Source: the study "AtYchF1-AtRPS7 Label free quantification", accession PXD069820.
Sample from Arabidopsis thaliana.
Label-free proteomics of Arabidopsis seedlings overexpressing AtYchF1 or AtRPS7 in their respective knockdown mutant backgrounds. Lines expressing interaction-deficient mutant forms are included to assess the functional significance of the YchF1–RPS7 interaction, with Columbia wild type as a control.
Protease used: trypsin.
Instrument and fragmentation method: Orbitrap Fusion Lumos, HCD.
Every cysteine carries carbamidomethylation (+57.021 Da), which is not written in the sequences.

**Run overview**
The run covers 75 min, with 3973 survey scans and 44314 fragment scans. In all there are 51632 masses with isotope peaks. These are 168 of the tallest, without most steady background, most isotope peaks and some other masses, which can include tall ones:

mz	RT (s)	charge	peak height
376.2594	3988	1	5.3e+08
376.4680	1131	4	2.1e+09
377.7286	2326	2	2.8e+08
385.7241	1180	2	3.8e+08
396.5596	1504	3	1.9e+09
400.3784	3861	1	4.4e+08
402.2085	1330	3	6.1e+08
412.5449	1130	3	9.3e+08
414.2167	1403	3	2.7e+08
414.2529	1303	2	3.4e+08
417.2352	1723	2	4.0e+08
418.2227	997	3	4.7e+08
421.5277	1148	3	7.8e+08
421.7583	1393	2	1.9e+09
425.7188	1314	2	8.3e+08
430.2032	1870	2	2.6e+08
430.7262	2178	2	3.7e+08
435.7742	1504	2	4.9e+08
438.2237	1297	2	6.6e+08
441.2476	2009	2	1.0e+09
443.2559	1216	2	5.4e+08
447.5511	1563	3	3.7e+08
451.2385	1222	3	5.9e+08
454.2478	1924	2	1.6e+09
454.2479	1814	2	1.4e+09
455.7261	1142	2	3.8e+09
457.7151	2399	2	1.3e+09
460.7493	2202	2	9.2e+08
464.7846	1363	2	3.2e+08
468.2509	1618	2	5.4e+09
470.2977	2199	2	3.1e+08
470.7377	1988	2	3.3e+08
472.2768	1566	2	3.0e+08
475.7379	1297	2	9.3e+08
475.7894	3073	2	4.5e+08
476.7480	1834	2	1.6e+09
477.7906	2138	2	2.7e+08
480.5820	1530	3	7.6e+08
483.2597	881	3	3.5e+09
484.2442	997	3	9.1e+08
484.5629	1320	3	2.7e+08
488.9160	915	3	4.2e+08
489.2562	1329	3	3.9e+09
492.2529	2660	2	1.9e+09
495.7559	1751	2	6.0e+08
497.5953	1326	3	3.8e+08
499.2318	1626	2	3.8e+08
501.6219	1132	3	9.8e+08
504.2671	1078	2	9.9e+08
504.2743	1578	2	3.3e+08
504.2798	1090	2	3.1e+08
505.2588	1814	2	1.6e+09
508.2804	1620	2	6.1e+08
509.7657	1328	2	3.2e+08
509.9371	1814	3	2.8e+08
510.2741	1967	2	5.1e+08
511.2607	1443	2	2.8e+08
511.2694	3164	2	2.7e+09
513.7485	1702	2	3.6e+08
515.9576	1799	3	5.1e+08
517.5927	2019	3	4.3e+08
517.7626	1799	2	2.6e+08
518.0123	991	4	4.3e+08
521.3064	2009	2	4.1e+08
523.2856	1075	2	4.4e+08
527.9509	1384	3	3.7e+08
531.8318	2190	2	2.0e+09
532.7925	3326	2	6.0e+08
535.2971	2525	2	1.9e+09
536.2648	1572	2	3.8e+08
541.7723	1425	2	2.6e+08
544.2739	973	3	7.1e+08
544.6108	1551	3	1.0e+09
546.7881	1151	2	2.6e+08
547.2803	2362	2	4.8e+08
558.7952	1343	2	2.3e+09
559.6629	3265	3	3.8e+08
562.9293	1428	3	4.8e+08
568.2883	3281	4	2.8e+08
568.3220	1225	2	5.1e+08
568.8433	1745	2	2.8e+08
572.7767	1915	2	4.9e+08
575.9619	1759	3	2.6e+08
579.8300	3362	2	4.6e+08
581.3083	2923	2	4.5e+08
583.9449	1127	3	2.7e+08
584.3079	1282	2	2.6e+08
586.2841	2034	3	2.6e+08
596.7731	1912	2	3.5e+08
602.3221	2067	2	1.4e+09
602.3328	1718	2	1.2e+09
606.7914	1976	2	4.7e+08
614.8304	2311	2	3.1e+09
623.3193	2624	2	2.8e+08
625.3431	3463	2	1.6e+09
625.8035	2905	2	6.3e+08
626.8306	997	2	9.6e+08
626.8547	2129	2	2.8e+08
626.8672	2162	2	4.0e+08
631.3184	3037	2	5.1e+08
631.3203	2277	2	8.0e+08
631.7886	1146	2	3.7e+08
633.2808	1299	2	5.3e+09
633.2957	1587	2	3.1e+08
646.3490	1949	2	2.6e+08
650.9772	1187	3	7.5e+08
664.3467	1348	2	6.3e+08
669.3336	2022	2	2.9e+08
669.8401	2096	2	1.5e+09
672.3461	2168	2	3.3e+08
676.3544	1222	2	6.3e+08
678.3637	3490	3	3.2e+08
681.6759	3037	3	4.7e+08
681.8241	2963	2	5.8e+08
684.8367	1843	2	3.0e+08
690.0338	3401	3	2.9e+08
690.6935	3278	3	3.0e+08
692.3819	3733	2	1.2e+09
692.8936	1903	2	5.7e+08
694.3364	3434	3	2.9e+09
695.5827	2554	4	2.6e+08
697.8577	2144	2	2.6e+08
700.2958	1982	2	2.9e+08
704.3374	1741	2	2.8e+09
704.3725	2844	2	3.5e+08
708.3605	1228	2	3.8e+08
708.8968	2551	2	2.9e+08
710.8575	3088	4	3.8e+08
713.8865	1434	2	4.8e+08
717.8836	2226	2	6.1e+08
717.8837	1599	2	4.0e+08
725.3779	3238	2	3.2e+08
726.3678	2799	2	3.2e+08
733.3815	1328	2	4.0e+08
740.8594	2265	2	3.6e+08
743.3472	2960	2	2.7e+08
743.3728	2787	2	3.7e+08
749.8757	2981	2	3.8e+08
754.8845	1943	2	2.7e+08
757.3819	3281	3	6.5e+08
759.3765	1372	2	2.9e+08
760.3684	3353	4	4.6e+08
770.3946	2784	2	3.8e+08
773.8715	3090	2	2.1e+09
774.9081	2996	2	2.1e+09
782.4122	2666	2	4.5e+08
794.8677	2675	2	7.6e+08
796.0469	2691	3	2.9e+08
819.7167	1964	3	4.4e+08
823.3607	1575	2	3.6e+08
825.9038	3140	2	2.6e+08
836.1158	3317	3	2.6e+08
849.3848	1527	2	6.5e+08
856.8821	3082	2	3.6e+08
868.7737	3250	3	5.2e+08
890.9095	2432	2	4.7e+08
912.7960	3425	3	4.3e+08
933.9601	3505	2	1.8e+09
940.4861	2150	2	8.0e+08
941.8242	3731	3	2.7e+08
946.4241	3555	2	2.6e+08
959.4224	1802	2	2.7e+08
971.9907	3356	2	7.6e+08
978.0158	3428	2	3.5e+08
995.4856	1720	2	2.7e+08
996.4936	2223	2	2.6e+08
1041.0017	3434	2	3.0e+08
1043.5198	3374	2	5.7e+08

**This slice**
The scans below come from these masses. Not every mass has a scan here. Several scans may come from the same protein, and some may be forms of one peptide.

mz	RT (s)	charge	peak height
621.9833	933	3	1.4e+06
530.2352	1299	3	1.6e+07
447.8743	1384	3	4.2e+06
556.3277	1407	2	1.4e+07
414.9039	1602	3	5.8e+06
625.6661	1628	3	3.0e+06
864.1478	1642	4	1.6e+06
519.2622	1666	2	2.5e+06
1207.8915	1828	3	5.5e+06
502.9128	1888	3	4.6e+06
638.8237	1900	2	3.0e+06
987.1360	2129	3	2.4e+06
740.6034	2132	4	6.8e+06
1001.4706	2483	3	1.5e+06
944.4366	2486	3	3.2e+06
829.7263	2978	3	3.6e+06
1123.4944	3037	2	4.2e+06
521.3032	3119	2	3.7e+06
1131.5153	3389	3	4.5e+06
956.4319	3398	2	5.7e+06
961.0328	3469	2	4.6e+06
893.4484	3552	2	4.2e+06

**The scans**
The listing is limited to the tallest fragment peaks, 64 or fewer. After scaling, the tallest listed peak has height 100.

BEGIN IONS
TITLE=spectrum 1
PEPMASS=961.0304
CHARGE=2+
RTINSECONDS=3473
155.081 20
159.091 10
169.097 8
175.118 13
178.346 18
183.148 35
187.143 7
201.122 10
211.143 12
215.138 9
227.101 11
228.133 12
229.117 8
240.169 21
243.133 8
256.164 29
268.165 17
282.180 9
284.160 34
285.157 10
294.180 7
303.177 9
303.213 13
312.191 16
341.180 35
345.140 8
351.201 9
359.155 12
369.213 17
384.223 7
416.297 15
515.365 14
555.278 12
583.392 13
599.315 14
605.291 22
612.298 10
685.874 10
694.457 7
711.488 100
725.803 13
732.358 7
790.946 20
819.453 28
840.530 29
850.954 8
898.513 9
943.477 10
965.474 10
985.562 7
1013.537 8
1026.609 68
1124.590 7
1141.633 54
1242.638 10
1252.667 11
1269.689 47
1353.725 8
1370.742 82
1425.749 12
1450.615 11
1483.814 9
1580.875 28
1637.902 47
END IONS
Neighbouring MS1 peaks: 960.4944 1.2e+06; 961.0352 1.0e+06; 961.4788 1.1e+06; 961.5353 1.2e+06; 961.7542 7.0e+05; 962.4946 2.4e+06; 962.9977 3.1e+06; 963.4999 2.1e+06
First choice: (+42.01)-AGIGPITQDWEPVVIRK, 0.99
Fragment ions: 303.213 is y2+ +RK, 416.297 is y3+ +I, 515.365 is y4+ +V, 711.488 is y6+ +PV, 840.530 is y7+ +E, 1026.609 is y8+ +W, 1141.633 is y9+ +D, 1269.689 is y10+ +Q, 1370.742 is y11+ +T, 685.874 is y11++, 1483.814 is y12+ +I, 1580.875 is y13+ +P, 790.946 is y13++, 1637.902 is y14+ +G, 819.453 is y14++, 284.160 is b3+ +(+42.01)-AGI, 341.180 is b4+ +G, 694.457 is y6-NH3+, 1252.667 is y10-NH3+, 1353.725 is y11-NH3+, 256.164 is a3+, 155.081 is int GP, 183.148 is int PI-CO, 187.143 is int IT-CO, 211.143 is int PI, 215.138 is int IT, 227.101 is int EP, 228.133 is int GIG, 268.165 is int IGP, 294.180 is int PIT-H2O, 312.191 is int PIT, 345.140 is int TQD, 369.213 is int GPIT, 555.278 is int PITQD, 159.091 is imm(W)

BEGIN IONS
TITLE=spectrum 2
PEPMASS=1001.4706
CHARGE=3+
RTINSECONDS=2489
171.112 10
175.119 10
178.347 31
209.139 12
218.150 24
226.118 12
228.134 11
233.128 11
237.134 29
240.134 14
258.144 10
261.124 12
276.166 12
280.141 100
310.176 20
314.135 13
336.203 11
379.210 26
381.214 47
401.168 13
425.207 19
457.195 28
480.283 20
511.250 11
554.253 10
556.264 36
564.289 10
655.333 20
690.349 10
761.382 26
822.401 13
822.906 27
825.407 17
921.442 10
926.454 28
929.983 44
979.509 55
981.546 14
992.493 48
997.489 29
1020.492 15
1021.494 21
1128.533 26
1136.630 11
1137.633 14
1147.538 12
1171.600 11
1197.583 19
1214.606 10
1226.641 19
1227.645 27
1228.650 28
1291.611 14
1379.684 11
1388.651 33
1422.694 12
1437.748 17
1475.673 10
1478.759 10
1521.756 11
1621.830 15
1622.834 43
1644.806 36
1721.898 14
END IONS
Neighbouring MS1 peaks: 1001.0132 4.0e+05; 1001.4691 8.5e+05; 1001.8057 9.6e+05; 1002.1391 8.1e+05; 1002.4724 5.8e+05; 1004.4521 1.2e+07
First choice: K(+43.01)TEQVKDNDLPTDSPYMATGTLEDYK, 0.20 / KTEQVK(+43.01)DNDLPTDSPYMATGTLEDYK, 0.10 / (+43.01)-KTEQVKDNDLPTDSPYMATGTLEDYK, 0.05 / anything else, 0.65
Positional isomers that this scan does not fully resolve.
Fragment ions, taking the likeliest candidate: 310.176 is y2+ +YK, 425.207 is y3+ +D, 554.253 is y4+ +E, 825.407 is y7+ +GTL, 926.454 is y8+ +T, 997.489 is y9+ +A, 1128.533 is y10+ +M, 1291.611 is y11+ +Y, 1388.651 is y12+ +P, 1475.673 is y13+ +S, 379.210 is b6++, 1214.606 is b10+, 556.264 is y10-NH3++, 1197.583 is b10-NH3+

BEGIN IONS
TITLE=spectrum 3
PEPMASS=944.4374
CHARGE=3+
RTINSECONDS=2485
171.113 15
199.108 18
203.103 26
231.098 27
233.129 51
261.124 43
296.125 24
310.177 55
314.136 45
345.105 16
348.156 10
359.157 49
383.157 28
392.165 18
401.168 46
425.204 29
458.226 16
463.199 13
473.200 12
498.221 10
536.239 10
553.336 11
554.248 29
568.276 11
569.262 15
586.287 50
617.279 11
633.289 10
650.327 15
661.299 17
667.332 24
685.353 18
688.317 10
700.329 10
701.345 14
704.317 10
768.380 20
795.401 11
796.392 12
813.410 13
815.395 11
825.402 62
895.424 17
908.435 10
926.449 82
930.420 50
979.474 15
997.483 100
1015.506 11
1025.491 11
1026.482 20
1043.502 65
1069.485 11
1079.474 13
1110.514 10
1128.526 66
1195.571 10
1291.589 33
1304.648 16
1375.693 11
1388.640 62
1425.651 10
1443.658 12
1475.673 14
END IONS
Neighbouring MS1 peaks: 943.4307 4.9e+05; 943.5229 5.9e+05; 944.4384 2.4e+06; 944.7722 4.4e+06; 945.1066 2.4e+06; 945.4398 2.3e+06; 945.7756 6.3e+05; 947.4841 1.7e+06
First choice: TEQVKDNDLPTDSPYMATGTLEDYK, 0.99
Fragment ions: 310.177 is y2+ +YK, 425.204 is y3+ +D, 554.248 is y4+ +E, 667.332 is y5+ +L, 768.380 is y6+ +T, 825.402 is y7+ +G, 926.449 is y8+ +T, 997.483 is y9+ +A, 1128.526 is y10+ +M, 1291.589 is y11+ +Y, 1388.640 is y12+ +P, 1475.673 is y13+ +S, 231.098 is b2+ +TE, 359.157 is b3+ +Q, 458.226 is b4+ +V, 701.345 is b6+ +KD, 815.395 is b7+ +N, 930.420 is b8+ +D, 1043.502 is b9+ +L, 1443.658 is b13+, 536.239 is y4-H2O+, 908.435 is y8-H2O+, 979.474 is y9-H2O+, 1110.514 is y10-H2O+, 1025.491 is b9-H2O+, 1026.482 is b9-NH3+, 1425.651 is b13-H2O+, 203.103 is a2+, 1015.506 is a9+, 171.113 is int PT-CO, 199.108 is int PT, 233.129 is int PY-CO, 261.124 is int PY, 296.125 is int PTD-H2O, 314.136 is int PTD, 345.105 is int DND, 348.156 is int SPY, 392.165 is int PYM, 401.168 is int PTDS, 463.199 is int PYMA, 473.200 is int KDND, 498.221 is int PTDSP

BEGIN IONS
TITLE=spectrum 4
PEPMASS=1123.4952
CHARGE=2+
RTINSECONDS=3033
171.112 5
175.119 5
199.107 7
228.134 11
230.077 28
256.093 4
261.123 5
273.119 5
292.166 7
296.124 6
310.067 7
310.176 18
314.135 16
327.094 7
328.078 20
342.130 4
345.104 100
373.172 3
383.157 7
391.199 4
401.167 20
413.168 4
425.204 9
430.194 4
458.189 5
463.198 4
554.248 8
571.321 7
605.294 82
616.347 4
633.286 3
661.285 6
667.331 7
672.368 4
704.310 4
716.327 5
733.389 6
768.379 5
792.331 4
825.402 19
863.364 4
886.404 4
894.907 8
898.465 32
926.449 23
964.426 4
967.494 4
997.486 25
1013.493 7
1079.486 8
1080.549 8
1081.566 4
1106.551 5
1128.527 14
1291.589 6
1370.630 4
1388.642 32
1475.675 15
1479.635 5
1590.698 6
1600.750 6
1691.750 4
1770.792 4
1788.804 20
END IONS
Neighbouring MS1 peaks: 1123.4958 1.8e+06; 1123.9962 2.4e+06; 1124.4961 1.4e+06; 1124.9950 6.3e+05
Compared with scan 3, this peptide measures about 585.31 Da lighter. Recurring here: that scan's y6+, y7+, y8+, y9+, y10+, y11+, y12+ and y13+. Moved by the same mass: scan 3's b7+ to 230.077 (b2+ here), b8+ to 345.104 (b3+ here), b9+ to 458.189 (b4+ here).
First choice: DNDLPTDSPYMATGTLEDYK, 0.99
Fragment ions: 310.176 is y2+ +YK, 425.204 is y3+ +D, 554.248 is y4+ +E, 667.331 is y5+ +L, 768.379 is y6+ +T, 825.402 is y7+ +G, 926.449 is y8+ +T, 997.486 is y9+ +A, 1128.527 is y10+ +M, 1291.589 is y11+ +Y, 1388.642 is y12+ +P, 1475.675 is y13+ +S, 1590.698 is y14+ +D, 1691.750 is y15+ +T, 1788.804 is y16+ +P, 894.907 is y16++, 230.077 is b2+ +DN, 345.104 is b3+ +D, 458.189 is b4+ +L, 292.166 is y2-H2O+, 1370.630 is y12-H2O+, 1770.792 is y16-H2O+, 327.094 is b3-H2O+, 328.078 is b3-NH3+, 430.194 is a4+, 171.112 is int PT-CO, 199.107 is int PT, 261.123 is int PY, 296.124 is int PTD-H2O, 314.135 is int PTD, 401.167 is int PTDS, 661.285 is int PTDSPY

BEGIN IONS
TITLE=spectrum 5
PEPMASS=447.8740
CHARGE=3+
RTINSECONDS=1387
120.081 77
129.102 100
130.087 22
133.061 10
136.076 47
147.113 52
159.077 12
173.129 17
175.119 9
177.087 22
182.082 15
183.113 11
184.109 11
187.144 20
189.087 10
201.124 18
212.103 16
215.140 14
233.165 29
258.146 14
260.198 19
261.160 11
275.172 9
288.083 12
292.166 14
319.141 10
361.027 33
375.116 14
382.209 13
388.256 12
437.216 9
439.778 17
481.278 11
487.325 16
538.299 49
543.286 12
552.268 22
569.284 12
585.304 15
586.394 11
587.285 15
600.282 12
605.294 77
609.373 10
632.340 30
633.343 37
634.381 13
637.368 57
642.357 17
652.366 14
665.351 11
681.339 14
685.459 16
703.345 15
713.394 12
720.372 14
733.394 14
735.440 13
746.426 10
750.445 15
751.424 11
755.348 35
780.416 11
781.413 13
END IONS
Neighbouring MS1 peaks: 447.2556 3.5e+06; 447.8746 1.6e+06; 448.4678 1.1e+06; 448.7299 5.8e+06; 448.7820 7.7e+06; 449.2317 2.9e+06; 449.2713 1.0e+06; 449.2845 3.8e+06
First choice: LSGDDVGELHYH, 0.60 / anything else, 0.40
Fragment ions: 319.141 is y2+ +YH, 569.284 is y4+ +LH, 755.348 is y6+ +GE, 201.124 is b2+ +LS, 258.146 is b3+ +G, 183.113 is b2-H2O+, 173.129 is a2+, 136.076 is imm(Y)

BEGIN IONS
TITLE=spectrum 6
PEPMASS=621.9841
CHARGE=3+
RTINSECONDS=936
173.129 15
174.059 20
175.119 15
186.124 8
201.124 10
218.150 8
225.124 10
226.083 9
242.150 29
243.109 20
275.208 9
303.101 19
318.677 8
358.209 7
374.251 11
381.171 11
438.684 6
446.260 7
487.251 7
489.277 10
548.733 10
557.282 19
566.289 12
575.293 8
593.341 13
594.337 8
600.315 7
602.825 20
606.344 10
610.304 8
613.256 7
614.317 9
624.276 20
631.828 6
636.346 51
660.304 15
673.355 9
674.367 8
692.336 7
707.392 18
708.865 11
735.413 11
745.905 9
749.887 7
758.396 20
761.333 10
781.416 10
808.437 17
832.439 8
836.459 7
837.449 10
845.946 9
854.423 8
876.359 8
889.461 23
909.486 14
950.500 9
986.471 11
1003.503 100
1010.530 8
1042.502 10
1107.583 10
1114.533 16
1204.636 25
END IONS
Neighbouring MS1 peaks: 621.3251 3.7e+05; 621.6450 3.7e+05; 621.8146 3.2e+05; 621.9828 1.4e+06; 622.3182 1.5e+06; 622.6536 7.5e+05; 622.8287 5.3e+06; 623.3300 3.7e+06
First choice: (+42.01)-MEAGKTPPTTTTTTEKK, 0.99
Fragment ions: 275.208 is y2+ +KK, 606.344 is y5+ +TTE, 707.392 is y6+ +T, 808.437 is y7+ +T, 909.486 is y8+ +T, 1010.530 is y9+ +T, 1107.583 is y10+ +P, 1204.636 is y11+ +P, 602.825 is y11++, 745.905 is y14++ +GKT, 781.416 is y15++ +A, 845.946 is y16++ +E, 174.059 is b1+ +(+42.01)-M, 303.101 is b2+ +E, 660.304 is b6+, 854.423 is b8+ +PP, 837.449 is y16-NH3++, 358.209 is int AGKT
Probably mixed in: IQNGGTEVVEAK, charge 2, m/z 622.83; its peaks: 218.150 is y2+, 242.150 is b2+, 446.260 is y4+, 674.367 is y6+, 832.439 is y8+, 889.461 is y9+, 1003.503 is y10+

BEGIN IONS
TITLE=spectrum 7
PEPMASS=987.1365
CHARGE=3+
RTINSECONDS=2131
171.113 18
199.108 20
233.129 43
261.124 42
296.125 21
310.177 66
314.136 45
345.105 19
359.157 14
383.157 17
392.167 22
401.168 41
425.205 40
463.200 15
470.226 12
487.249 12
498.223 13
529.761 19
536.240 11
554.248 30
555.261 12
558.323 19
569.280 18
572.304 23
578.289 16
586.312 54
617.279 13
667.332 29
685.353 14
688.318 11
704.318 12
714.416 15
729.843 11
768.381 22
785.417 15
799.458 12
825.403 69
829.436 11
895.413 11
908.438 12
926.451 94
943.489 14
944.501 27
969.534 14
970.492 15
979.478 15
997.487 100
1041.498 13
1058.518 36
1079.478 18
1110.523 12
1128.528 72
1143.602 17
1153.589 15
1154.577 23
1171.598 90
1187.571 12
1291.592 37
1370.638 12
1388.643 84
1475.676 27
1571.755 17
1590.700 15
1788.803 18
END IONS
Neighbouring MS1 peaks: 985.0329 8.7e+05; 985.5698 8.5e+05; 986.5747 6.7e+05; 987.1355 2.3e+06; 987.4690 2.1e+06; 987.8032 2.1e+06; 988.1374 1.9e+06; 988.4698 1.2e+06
Against scan 3, this peptide measures about 128.10 Da heavier. Shared peaks include scan 3's y6+, y7+, y8+, y9+, y10+, y11+, y12+ and y13+. Moved by the same mass: that scan's b3+ to 487.249 (b4+ here), b7+ to 943.489 (b8+ here), b8+ to 1058.518 (b9+ here), b9+ to 1171.598 (b10+ here), b13+ to 1571.755 (b14+ here).
First choice: KTEQVKDNDLPTDSPYMATGTLEDYK, 0.99
Fragment ions: 310.177 is y2+ +YK, 425.205 is y3+ +D, 554.248 is y4+ +E, 667.332 is y5+ +L, 768.381 is y6+ +T, 825.403 is y7+ +G, 926.451 is y8+ +T, 997.487 is y9+ +A, 1128.528 is y10+ +M, 1291.592 is y11+ +Y, 1388.643 is y12+ +P, 1475.676 is y13+ +S, 1590.700 is y14+ +D, 1788.803 is y16+ +PT, 487.249 is b4+, 714.416 is b6+ +VK, 943.489 is b8+ +DN, 1058.518 is b9+ +D, 529.761 is b9++, 1171.598 is b10+ +L, 685.353 is b12++ +PT, 1571.755 is b14+ +DS, 536.240 is y4-H2O+, 908.438 is y8-H2O+, 979.478 is y9-H2O+, 1110.523 is y10-H2O+, 1370.638 is y12-H2O+, 470.226 is b4-NH3+, 1153.589 is b10-H2O+, 1154.577 is b10-NH3+, 1143.602 is a10+, 171.113 is int PT-CO, 199.108 is int PT, 233.129 is int PY-CO, 261.124 is int PY, 296.125 is int PTD-H2O, 314.136 is int PTD, 345.105 is int DND, 359.157 is int TEQ, 392.167 is int PYM, 401.168 is int PTDS, 463.200 is int PYMA, 498.223 is int PTDSP

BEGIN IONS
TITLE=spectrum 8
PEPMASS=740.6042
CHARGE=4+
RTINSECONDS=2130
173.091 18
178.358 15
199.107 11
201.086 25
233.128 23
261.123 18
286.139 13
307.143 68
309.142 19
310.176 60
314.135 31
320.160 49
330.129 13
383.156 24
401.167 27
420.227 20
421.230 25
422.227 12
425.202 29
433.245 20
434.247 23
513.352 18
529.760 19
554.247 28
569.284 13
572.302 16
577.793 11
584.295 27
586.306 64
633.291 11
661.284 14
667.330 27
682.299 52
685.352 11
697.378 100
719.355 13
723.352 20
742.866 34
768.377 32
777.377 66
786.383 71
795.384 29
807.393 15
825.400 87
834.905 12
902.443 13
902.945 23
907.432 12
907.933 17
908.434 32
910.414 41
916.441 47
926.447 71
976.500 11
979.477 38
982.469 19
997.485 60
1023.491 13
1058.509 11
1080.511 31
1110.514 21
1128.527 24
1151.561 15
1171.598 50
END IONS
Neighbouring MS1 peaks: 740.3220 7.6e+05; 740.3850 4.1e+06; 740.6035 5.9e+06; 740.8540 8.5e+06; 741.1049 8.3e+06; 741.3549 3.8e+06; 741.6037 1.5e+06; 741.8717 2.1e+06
The same neutral mass as scan 7, at another charge and at about the same time. Recurring here: scan 7's y3+, y4+, y5+, y6+, y7+, y8+, y9+ and y10+.
First choice: KTEQVKDNDLPTDSPYMATGTLEDYK, 0.99
Fragment ions: 310.176 is y2+ +YK, 425.202 is y3+ +D, 554.247 is y4+ +E, 667.330 is y5+ +L, 768.377 is y6+ +T, 825.400 is y7+ +G, 926.447 is y8+ +T, 997.485 is y9+ +A, 1128.527 is y10+ +M, 1058.509 is b9+, 529.760 is b9++, 1171.598 is b10+ +L, 586.306 is b10++, 685.352 is b12++ +PT, 742.866 is b13++ +D, 786.383 is b14++ +S, 834.905 is b15++ +P, 916.441 is b16++ +Y, 807.393 is y7-H2O+, 908.434 is y8-H2O+, 979.477 is y9-H2O+, 1110.514 is y10-H2O+, 577.793 is b10-NH3++, 777.377 is b14-H2O++, 907.432 is b16-H2O++, 907.933 is b16-NH3++, 173.091 is int AT, 199.107 is int PT, 233.128 is int PY-CO, 261.123 is int PY, 314.135 is int PTD, 401.167 is int PTDS, 661.284 is int PTDSPY

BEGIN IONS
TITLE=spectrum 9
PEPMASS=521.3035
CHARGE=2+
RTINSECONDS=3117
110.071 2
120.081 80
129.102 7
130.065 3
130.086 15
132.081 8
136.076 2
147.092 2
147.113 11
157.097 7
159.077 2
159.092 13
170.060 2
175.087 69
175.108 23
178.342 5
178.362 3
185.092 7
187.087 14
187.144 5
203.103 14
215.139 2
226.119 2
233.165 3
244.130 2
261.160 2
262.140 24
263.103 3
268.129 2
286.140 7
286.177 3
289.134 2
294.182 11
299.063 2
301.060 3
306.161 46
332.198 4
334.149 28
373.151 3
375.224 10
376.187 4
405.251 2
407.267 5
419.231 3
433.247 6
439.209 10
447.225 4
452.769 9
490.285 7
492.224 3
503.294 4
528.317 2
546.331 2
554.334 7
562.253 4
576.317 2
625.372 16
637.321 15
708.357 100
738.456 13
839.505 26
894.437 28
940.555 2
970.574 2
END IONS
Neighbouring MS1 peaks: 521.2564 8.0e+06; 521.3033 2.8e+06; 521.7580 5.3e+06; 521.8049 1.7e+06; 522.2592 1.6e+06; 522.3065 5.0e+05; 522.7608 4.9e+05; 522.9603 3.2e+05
First choice: TTTLAFIFK, 0.99
Fragment ions: 147.113 is y1+ +K, 294.182 is y2+ +F, 407.267 is y3+ +I, 554.334 is y4+ +F, 625.372 is y5+ +A, 738.456 is y6+ +L, 839.505 is y7+ +T, 940.555 is y8+ +T, 203.103 is b2+ +TT, 129.102 is y1-H2O+, 130.086 is y1-NH3+, 185.092 is b2-H2O+, 286.140 is b3-H2O+, 175.108 is a2+, 286.177 is int TLA, 332.198 is int LAF, 433.247 is int TLAF, 120.081 is imm(F)

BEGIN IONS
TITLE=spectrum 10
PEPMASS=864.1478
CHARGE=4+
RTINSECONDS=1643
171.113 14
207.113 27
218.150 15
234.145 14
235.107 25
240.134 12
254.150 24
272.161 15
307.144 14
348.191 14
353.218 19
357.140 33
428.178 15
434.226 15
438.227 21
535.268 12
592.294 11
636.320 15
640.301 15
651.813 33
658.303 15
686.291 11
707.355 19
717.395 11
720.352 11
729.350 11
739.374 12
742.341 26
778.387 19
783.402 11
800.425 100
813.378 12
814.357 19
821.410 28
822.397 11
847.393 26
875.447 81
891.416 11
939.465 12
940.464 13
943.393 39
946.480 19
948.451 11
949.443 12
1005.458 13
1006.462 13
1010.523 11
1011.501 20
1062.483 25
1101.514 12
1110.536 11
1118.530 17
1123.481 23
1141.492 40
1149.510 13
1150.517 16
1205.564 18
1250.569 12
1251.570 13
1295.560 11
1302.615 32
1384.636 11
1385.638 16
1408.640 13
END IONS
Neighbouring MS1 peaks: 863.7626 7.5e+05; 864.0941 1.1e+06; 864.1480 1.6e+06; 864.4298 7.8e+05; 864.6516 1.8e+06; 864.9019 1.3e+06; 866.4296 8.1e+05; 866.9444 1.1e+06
First choice: AYGAEGHQEPTPGLGGGSTDAPTPSGDAPAATTTDAK, 0.99
Fragment ions: 218.150 is y2+ +AK, 434.226 is y4+ +TD, 535.268 is y5+ +T, 636.320 is y6+ +T, 707.355 is y7+ +A, 778.387 is y8+ +A, 875.447 is y9+ +P, 438.227 is y9++, 946.480 is y10+ +A, 1118.530 is y12+ +GD, 1205.564 is y13+ +S, 1302.615 is y14+ +P, 651.813 is y14++, 1384.636 is y30++, 235.107 is b2+ +AY, 686.291 is b7+, 814.357 is b8+ +Q, 943.393 is b9+ +E, 1141.492 is b11+ +PT, 1295.560 is b13+ +PG, 1408.640 is b14+ +L, 1101.514 is y12-NH3+, 1385.638 is y15-H2O+, 742.341 is y16-NH3++, 1123.481 is b11-H2O+, 207.113 is a2+, 171.113 is int GL, 240.134 is int APA, 357.140 is int PSGD, 428.178 is int PSGDA
Probably mixed in: LASVPSGGGGGVAVASATSGGGGGGGASAAESK, charge 3, m/z 863.42; its peaks: 234.145 is y2+, 272.161 is b3+, 592.294 is y6+, 720.352 is y8+, 783.402 is b10+, 891.416 is y11+, 1005.458 is y13+, 1010.523 is b13+, 1062.483 is y14+, 1149.510 is y15+

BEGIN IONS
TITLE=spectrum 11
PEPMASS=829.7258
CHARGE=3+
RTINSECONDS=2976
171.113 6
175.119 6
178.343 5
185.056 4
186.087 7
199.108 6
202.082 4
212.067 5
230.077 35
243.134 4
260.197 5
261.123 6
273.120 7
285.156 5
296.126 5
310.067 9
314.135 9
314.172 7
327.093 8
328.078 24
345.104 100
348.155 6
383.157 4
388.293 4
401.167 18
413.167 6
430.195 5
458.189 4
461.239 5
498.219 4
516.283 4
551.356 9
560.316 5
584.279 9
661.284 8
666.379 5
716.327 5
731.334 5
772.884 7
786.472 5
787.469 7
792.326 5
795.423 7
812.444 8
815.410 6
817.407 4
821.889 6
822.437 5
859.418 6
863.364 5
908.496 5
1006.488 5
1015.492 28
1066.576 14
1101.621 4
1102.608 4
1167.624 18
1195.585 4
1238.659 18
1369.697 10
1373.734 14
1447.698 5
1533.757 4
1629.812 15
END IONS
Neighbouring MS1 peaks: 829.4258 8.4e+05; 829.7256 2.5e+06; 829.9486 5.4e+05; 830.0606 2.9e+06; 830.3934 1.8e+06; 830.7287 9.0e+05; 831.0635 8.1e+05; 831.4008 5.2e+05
Relative to scan 4, the neutral mass is about 241.18 Da heavier. Shared peaks include scan 4's b2+, b3+ and b4+. Moved by the same mass: scan 4's y2+ to 551.356 (y4+ here), y3+ to 666.379 (y5+ here), y4+ to 795.423 (y6+ here), y5+ to 908.496 (y7+ here), y7+ to 1066.576 (y9+ here).
First choice: DNDLPTDSPYMATGTLEDYKLK, 0.99
Fragment ions: 260.197 is y2+ +LK, 388.293 is y3+ +K, 551.356 is y4+ +Y, 666.379 is y5+ +D, 795.423 is y6+ +E, 908.496 is y7+ +L, 1066.576 is y9+ +GT, 1167.624 is y10+ +T, 1238.659 is y11+ +A, 1369.697 is y12+ +M, 1629.812 is y14+ +PY, 815.410 is y14++, 1015.492 is y18++, 230.077 is b2+ +DN, 345.104 is b3+ +D, 458.189 is b4+ +L, 1006.488 is y18-H2O++, 212.067 is b2-H2O+, 327.093 is b3-H2O+, 328.078 is b3-NH3+, 202.082 is a2+, 430.195 is a4+, 171.113 is int PT-CO, 199.108 is int PT, 243.134 is int LE, 261.123 is int PY, 296.126 is int PTD-H2O, 314.135 is int PTD, 348.155 is int SPY, 401.167 is int PTDS, 498.219 is int PTDSP, 661.284 is int PTDSPY

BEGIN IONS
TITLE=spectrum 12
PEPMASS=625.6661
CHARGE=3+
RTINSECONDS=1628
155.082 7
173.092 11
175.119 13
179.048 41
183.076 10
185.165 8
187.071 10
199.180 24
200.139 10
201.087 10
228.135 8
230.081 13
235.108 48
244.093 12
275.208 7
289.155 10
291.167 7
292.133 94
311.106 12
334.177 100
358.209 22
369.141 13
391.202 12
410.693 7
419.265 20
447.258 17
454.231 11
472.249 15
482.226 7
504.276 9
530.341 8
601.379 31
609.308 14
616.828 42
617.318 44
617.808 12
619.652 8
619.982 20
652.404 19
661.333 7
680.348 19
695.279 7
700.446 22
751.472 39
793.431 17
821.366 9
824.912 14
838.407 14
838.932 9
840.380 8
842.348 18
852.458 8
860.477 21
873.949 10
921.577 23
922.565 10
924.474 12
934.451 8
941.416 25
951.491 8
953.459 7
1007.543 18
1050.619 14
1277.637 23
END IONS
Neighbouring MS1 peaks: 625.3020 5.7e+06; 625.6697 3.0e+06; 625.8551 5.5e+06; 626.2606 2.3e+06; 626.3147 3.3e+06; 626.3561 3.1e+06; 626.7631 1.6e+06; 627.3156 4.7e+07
First choice: IINEKPQVIQEYESGK, 0.40 / anything else, 0.60
Fragment ions: 291.167 is y3+ +SGK, 840.380 is y7+, 953.459 is y8+ +I, 1277.637 is y11+ +PQV, 824.912 is y14++ +NEK, 199.180 is a2+

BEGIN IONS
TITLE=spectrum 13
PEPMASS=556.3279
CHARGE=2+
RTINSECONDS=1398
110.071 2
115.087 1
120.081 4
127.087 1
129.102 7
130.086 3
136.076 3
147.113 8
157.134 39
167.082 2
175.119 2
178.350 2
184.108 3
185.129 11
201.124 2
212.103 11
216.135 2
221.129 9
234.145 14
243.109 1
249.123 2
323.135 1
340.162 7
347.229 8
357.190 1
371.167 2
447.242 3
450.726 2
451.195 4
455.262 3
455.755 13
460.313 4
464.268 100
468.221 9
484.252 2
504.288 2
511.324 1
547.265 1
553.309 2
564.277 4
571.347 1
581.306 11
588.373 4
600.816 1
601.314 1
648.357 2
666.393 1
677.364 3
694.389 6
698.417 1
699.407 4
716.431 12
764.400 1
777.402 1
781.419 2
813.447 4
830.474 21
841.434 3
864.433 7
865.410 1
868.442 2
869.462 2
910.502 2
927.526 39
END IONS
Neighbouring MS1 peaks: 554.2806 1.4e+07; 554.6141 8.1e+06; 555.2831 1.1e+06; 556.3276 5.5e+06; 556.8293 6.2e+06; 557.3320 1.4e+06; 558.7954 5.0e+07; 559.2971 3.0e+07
First choice: AIPNQQILSK, 0.99
Fragment ions: 147.113 is y1+ +K, 234.145 is y2+ +S, 347.229 is y3+ +L, 460.313 is y4+ +I, 588.373 is y5+ +Q, 716.431 is y6+ +Q, 830.474 is y7+ +N, 927.526 is y8+ +P, 464.268 is y8++, 185.129 is b2+ +AI, 129.102 is y1-H2O+, 130.086 is y1-NH3+, 216.135 is y2-H2O+, 571.347 is y5-NH3+, 698.417 is y6-H2O+, 699.407 is y6-NH3+, 813.447 is y7-NH3+, 910.502 is y8-NH3+, 455.262 is y8-H2O++, 455.755 is y8-NH3++, 157.134 is a2+, 184.108 is int PN-CO, 201.124 is int LS, 212.103 is int PN, 243.109 is int NQ, 340.162 is int PNQ, 371.167 is int NQQ, 468.221 is int PNQQ, 484.252 is int NQQI, 581.306 is int PNQQI, 694.389 is int PNQQIL

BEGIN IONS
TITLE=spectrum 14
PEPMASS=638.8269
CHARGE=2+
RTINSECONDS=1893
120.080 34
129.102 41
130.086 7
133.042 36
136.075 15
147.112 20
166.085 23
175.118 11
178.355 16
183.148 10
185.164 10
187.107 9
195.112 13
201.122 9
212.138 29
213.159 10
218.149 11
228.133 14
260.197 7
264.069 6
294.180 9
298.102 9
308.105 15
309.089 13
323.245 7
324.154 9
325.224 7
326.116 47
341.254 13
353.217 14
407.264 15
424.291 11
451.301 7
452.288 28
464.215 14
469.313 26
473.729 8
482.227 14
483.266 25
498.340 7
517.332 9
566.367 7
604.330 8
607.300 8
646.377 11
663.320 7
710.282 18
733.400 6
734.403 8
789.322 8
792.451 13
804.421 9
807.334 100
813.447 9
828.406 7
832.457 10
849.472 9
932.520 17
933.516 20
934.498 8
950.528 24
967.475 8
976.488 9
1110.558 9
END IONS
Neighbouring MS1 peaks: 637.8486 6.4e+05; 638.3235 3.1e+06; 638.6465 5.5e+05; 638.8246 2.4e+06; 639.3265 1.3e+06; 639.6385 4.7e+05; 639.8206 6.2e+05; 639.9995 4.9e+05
First choice: no peptide assigned
Some peaks fit a peptide that may have been co-isolated: KLVQPPEGTCF, charge 2, m/z 638.32; its peaks: 166.085 is y1+, 326.116 is y2+, 341.254 is b3+, 469.313 is b4+, 566.367 is b5+, 710.282 is y6+, 807.334 is y7+, 950.528 is b9+, 1110.558 is b10+

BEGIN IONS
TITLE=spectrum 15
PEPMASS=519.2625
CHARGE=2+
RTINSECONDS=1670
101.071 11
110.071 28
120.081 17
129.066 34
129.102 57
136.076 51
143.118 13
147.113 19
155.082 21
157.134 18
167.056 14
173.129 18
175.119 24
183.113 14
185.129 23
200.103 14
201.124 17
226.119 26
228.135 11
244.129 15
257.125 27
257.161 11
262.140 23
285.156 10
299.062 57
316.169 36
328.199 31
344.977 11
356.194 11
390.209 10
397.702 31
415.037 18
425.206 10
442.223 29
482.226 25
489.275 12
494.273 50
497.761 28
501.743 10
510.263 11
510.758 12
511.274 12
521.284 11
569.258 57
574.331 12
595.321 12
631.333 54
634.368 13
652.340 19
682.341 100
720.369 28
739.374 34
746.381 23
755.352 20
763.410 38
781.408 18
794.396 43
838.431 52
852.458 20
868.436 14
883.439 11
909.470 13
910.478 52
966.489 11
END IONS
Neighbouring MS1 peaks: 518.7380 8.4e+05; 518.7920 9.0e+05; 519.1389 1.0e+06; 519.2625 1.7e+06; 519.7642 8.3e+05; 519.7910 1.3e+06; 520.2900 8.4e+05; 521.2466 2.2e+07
First choice: (+43.01)-SIYHATFR, 0.80 / anything else, 0.20
Fragment ions: 175.119 is y1+ +R, 494.273 is y4+ +ATF, 631.333 is y5+ +H, 316.169 is y5++, 794.396 is y6+ +Y, 397.702 is y6++, 244.129 is b2+ +(+43.01)-SI, 226.119 is b2-H2O+, 510.263 is prec-H2O++, 110.071 is imm(H), 120.081 is imm(F), 136.076 is imm(Y)

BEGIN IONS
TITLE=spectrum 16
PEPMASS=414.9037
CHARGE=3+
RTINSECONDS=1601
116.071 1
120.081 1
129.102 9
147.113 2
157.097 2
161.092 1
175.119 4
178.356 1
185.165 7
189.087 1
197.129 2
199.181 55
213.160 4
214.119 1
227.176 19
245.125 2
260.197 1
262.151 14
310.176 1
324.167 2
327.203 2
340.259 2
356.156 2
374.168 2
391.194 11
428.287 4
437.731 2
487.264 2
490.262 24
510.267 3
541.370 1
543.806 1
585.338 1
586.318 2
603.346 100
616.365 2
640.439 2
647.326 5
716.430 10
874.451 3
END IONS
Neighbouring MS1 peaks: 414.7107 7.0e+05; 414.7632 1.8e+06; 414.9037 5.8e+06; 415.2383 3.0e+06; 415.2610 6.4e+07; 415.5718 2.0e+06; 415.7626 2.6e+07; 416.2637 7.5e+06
First choice: GVLVNIHYTAR, 0.99
Fragment ions: 175.119 is y1+ +R, 510.267 is y4+ +YTA, 647.326 is y5+ +H, 324.167 is y5++, 874.451 is y7+ +NI, 437.731 is y7++, 487.264 is y8++ +V, 543.806 is y9++ +L, 157.097 is b2+ +GV, 129.102 is a2+

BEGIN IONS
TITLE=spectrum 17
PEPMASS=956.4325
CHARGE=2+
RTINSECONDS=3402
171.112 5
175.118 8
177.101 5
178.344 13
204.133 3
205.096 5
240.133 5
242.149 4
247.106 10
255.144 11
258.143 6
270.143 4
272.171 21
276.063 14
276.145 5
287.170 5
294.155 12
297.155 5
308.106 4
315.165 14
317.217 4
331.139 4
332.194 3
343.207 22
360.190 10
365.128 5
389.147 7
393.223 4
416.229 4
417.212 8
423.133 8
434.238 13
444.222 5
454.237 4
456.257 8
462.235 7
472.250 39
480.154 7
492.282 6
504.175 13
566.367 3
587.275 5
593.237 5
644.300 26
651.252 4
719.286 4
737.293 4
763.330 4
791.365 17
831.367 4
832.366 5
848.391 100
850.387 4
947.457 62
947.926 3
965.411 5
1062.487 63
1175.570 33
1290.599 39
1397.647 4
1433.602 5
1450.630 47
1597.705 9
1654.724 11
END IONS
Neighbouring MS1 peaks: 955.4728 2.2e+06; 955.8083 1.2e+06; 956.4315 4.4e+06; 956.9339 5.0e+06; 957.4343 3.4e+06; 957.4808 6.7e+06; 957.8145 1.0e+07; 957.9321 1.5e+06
First choice: SGLGFCDLDVGFGDEAPR, 0.99
Fragment ions: 175.118 is y1+ +R, 272.171 is y2+ +P, 343.207 is y3+ +A, 472.250 is y4+ +E, 587.275 is y5+ +D, 644.300 is y6+ +G, 791.365 is y7+ +F, 848.391 is y8+ +G, 947.457 is y9+ +V, 1062.487 is y10+ +D, 1175.570 is y11+ +L, 1290.599 is y12+ +D, 1450.630 is y13+ +C, 1597.705 is y14+ +F, 1654.724 is y15+ +G, 258.143 is b3+ +SGL, 315.165 is b4+ +G, 462.235 is b5+ +F, 737.293 is b7+ +CD, 850.387 is b8+ +L, 965.411 is b9+ +D, 255.144 is y2-NH3+, 454.237 is y4-H2O+, 831.367 is y8-NH3+, 1433.602 is y13-NH3+, 240.133 is b3-H2O+, 297.155 is b4-H2O+, 444.222 is b5-H2O+, 719.286 is b7-H2O+, 832.366 is b8-H2O+, 287.170 is a4+, 434.238 is a5+, 947.926 is prec-NH3++, 171.112 is int GL, 177.101 is int GF-CO, 205.096 is int GF, 276.063 is int CD, 308.106 is int FC, 365.128 is int GFC, 389.147 is int CDL, 423.133 is int FCD, 480.154 is int GFCD, 504.175 is int CDLD

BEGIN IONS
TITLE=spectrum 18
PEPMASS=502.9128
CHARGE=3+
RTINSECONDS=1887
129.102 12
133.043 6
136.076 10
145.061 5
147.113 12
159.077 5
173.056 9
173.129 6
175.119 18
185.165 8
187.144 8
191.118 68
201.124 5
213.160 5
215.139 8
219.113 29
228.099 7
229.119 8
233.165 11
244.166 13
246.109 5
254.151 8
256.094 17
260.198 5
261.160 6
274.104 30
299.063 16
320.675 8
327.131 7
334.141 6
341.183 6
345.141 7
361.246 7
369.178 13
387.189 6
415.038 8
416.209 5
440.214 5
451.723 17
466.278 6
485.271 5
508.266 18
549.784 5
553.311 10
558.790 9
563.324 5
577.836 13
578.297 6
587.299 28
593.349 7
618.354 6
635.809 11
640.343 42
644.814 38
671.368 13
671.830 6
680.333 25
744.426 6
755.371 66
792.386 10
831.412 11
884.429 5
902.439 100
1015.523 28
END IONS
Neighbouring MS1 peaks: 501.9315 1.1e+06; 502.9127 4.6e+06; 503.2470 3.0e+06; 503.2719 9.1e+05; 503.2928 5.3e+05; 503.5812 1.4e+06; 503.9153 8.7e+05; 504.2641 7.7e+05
First choice: FADGTLFDSSYKR, 0.99
Fragment ions: 175.119 is y1+ +R, 466.278 is y3+ +YK, 553.311 is y4+ +S, 640.343 is y5+ +S, 320.675 is y5++, 755.371 is y6+ +D, 902.439 is y7+ +F, 451.723 is y7++, 1015.523 is y8+ +L, 508.266 is y8++, 558.790 is y9++ +T, 587.299 is y10++ +G, 644.814 is y11++ +D, 680.333 is y12++ +A, 219.113 is b2+ +FA, 334.141 is b3+ +D, 884.429 is y7-H2O+, 549.784 is y9-H2O++, 578.297 is y10-H2O++, 635.809 is y11-H2O++, 191.118 is a2+, 145.061 is int DG-CO, 159.077 is int GT, 173.056 is int DG, 187.144 is int TL-CO, 215.139 is int TL, 233.165 is int LF-CO, 256.094 is int DGT-H2O, 261.160 is int LF, 274.104 is int DGT, 345.141 is int ADGT, 387.189 is int DGTL, 136.076 is imm(Y)

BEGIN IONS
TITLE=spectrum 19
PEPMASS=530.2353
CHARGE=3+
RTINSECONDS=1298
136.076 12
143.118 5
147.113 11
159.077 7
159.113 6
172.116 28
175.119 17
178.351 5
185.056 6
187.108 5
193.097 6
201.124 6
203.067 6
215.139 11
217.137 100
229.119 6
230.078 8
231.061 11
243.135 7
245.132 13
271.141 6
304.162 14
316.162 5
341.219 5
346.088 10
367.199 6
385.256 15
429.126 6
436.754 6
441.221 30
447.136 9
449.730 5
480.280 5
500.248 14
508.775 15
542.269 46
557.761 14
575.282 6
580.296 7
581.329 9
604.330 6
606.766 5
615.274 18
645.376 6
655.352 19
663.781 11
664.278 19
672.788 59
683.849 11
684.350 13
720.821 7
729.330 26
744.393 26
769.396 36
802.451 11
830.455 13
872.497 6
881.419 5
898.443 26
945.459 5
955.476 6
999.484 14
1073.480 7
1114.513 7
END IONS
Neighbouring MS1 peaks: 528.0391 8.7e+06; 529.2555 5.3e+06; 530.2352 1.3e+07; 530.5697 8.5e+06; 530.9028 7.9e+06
First choice: MLDDDTENLTHER, 0.99
Fragment ions: 175.119 is y1+ +R, 304.162 is y2+ +E, 441.221 is y3+ +H, 542.269 is y4+ +T, 655.352 is y5+ +L, 769.396 is y6+ +N, 898.443 is y7+ +E, 999.484 is y8+ +T, 500.248 is y8++, 1114.513 is y9+ +D, 557.761 is y9++, 615.274 is y10++ +D, 672.788 is y11++ +D, 729.330 is y12++ +L, 245.132 is b2+ +ML, 881.419 is y7-NH3+, 606.766 is y10-NH3++, 663.781 is y11-H2O++, 664.278 is y11-NH3++, 720.821 is y12-NH3++, 217.137 is a2+, 201.124 is int LD-CO, 203.067 is int DD-CO, 215.139 is int LT, 229.119 is int LD, 231.061 is int DD, 346.088 is int DDD, 447.136 is int DDDT

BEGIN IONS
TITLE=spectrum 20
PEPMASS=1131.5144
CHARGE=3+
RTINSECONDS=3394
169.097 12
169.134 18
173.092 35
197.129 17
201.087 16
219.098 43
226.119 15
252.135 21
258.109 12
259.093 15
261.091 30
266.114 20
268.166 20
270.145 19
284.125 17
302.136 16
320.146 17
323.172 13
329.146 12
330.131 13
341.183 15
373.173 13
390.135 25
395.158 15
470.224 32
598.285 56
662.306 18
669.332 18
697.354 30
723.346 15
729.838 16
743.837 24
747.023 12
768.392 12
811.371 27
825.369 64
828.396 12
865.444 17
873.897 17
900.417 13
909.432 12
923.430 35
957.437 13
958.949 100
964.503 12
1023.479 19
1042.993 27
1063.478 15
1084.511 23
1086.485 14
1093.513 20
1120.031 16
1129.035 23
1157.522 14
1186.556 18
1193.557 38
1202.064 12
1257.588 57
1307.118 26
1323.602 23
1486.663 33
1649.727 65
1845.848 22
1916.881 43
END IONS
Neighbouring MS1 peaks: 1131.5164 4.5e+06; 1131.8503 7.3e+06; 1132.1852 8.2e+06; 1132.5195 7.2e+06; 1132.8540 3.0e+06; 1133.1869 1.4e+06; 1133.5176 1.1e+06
First choice: LSGDDVGELHYHYYPVAPATAEQVMEEATAE, 0.99
Fragment ions: 219.098 is y2+ +AE, 320.146 is y3+ +T, 373.173 is b4+, 1023.479 is b10+, 1323.602 is b12+ +YH, 662.306 is b12++, 1486.663 is b13+ +Y, 743.837 is b13++, 1649.727 is b14+ +Y, 825.369 is b14++, 873.897 is b15++ +P, 1845.848 is b16+ +V, 923.430 is b16++, 1916.881 is b17+ +A, 958.949 is b17++, 1042.993 is b19++ +PA, 1093.513 is b20++ +T, 1129.035 is b21++ +A, 1193.557 is b22++ +E, 1257.588 is b23++ +Q, 1307.118 is b24++ +V, 201.087 is y2-H2O+, 302.136 is y3-H2O+, 1084.511 is b20-H2O++, 1120.031 is b21-H2O++, 169.097 is int AP, 169.134 is int PV-CO, 173.092 is int AT, 197.129 is int PV, 252.135 is int PAT-H2O, 258.109 is int EQ, 259.093 is int EE, 261.091 is int ME, 268.166 is int PVA, 270.145 is int PAT, 329.146 is int AEQ, 330.131 is int DDV, 341.183 is int APAT, 390.135 is int MEE, 470.224 is int PATAE, 598.285 is int PATAEQ

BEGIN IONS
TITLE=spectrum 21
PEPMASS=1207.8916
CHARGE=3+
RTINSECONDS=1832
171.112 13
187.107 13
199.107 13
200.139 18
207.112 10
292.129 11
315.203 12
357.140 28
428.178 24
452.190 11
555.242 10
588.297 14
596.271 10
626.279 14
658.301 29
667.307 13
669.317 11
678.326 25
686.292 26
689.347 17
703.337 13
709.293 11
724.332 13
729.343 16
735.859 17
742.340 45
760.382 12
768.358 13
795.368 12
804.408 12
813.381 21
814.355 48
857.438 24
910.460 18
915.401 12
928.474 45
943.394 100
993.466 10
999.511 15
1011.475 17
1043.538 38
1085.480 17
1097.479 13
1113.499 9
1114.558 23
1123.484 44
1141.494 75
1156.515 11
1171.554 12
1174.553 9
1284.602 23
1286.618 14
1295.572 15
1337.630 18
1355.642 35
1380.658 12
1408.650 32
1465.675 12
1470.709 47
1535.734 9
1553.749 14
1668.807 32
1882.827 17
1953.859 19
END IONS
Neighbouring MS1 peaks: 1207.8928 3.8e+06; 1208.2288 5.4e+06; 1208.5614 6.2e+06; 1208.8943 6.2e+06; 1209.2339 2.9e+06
Relative to scan 10, the neutral mass is about 168.09 Da heavier. The peaks in common include that scan's b7+, b8+, b9+, b11+, b13+ and b14+. Moved by the same mass, divided by the ion's charge: that scan's y6+ to 804.408 (y8+ here), y9+ to 1043.538 (y11+ here), y12+ to 1286.618 (y14+ here), y14+ to 1470.709 (y16+ here), y14++ to 735.859 (y16++ here).
First choice: AYGAEGHQEPTPGLGGGSTDAPTPSGDAPAATTTDAKAP, 0.90
Fragment ions: 187.107 is y2+ +AP, 315.203 is y3+ +K, 804.408 is y8+, 1043.538 is y11+ +PAA, 1286.618 is y14+ +GDA, 1470.709 is y16+ +PS, 735.859 is y16++, 1668.807 is y18+ +PT, 292.129 is b3+ +AYG, 686.292 is b7+, 814.355 is b8+ +Q, 943.394 is b9+ +E, 1141.494 is b11+ +PT, 1295.572 is b13+ +PG, 1408.650 is b14+ +L, 1465.675 is b15+ +G, 1882.827 is b20+, 1953.859 is b21+ +A, 857.438 is y9-H2O+, 928.474 is y10-H2O+, 1355.642 is y15-H2O+, 678.326 is y15-H2O++, 1553.749 is y17-H2O+, 1123.484 is b11-H2O+, 724.332 is b15-H2O++, 207.112 is a2+, 915.401 is a9+, 1113.499 is a11+, 1380.658 is a14+, 171.112 is int GL, 199.107 is int PT, 200.139 is int AK, 357.140 is int PSGD, 428.178 is int PSGDA, 452.190 is int EGHQ, 555.242 is int PTPSGD

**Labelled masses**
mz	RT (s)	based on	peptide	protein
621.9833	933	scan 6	(+42.01)-MEAGKTPPTTTTTTEKK	Expressed protein (Q8S8R1)
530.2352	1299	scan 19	MLDDDTENLTHER	MBF1A
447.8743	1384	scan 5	LSGDDVGELHYH (uncertain)	PBE1 (or a close relative), if the peptide is right
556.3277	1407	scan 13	AIPNQQILSK	MBF1A (or a close relative)
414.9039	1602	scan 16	GVLVNIHYTAR	PNSL4
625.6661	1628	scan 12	IINEKPQVIQEYESGK (only a guess)	MBF1A (or a close relative), if the peptide is right
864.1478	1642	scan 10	AYGAEGHQEPTPGLGGGSTDAPTPSGDAPAATTTDAK	Expressed protein (Q8S8R1)
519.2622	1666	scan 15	(+43.01)-SIYHATFR (uncertain)	PBE1 (or a close relative), if the peptide is right
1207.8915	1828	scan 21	AYGAEGHQEPTPGLGGGSTDAPTPSGDAPAATTTDAKAP	Expressed protein (Q8S8R1)
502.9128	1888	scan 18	FADGTLFDSSYKR	PNSL4
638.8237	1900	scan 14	unassigned	-
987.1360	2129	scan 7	KTEQVKDNDLPTDSPYMATGTLEDYK	Expressed protein (Q8S8R1)
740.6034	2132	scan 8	KTEQVKDNDLPTDSPYMATGTLEDYK	Expressed protein (Q8S8R1)
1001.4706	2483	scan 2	K(+43.01)TEQVKDNDLPTDSPYMATGTLEDYK (only a guess)	Expressed protein (Q8S8R1), if the peptide is right
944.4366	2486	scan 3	TEQVKDNDLPTDSPYMATGTLEDYK	Expressed protein (Q8S8R1)
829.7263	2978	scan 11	DNDLPTDSPYMATGTLEDYKLK	Expressed protein (Q8S8R1)
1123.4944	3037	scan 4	DNDLPTDSPYMATGTLEDYK	Expressed protein (Q8S8R1)
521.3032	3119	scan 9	TTTLAFIFK	PBE1 (or a close relative)
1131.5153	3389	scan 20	LSGDDVGELHYHYYPVAPATAEQVMEEATAE	PBE1
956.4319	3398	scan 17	SGLGFCDLDVGFGDEAPR	PNSL4
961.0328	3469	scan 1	(+42.01)-AGIGPITQDWEPVVIRK	MBF1A (or a close relative)
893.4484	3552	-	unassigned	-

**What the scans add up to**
- Scans 1, 13 and 19: 3 peptides of Multiprotein-bridging factor 1a (MBF1A, Q9SJI8). These scans cover residues 2-18, 66-78 and 120-129 of its 142 residues. 2 of the peptides could also come from a close relative. Scan 12 may belong here too.
- Scans 3, 4, 6, 7, 8, 10, 11 and 21: 7 peptides of Expressed protein (At2g23120, Q8S8R1). These scans cover residues 1-83 of its 83 residues. Scan 2 may belong here too.
- Scans 9 and 20: 2 peptides of Proteasome subunit beta type-5-A (PBE1, O23717). These scans cover residues 58-66 and 244-274 of its 274 residues. 1 of the peptides could also come from a close relative. Scans 5 and 15 may belong here too.
- Scans 16, 17 and 18: 3 peptides of Photosynthetic NDH subunit of lumenal location 4, chloroplastic (PNSL4, Q9SCY3). These scans cover residues 94-135 of its 217 residues.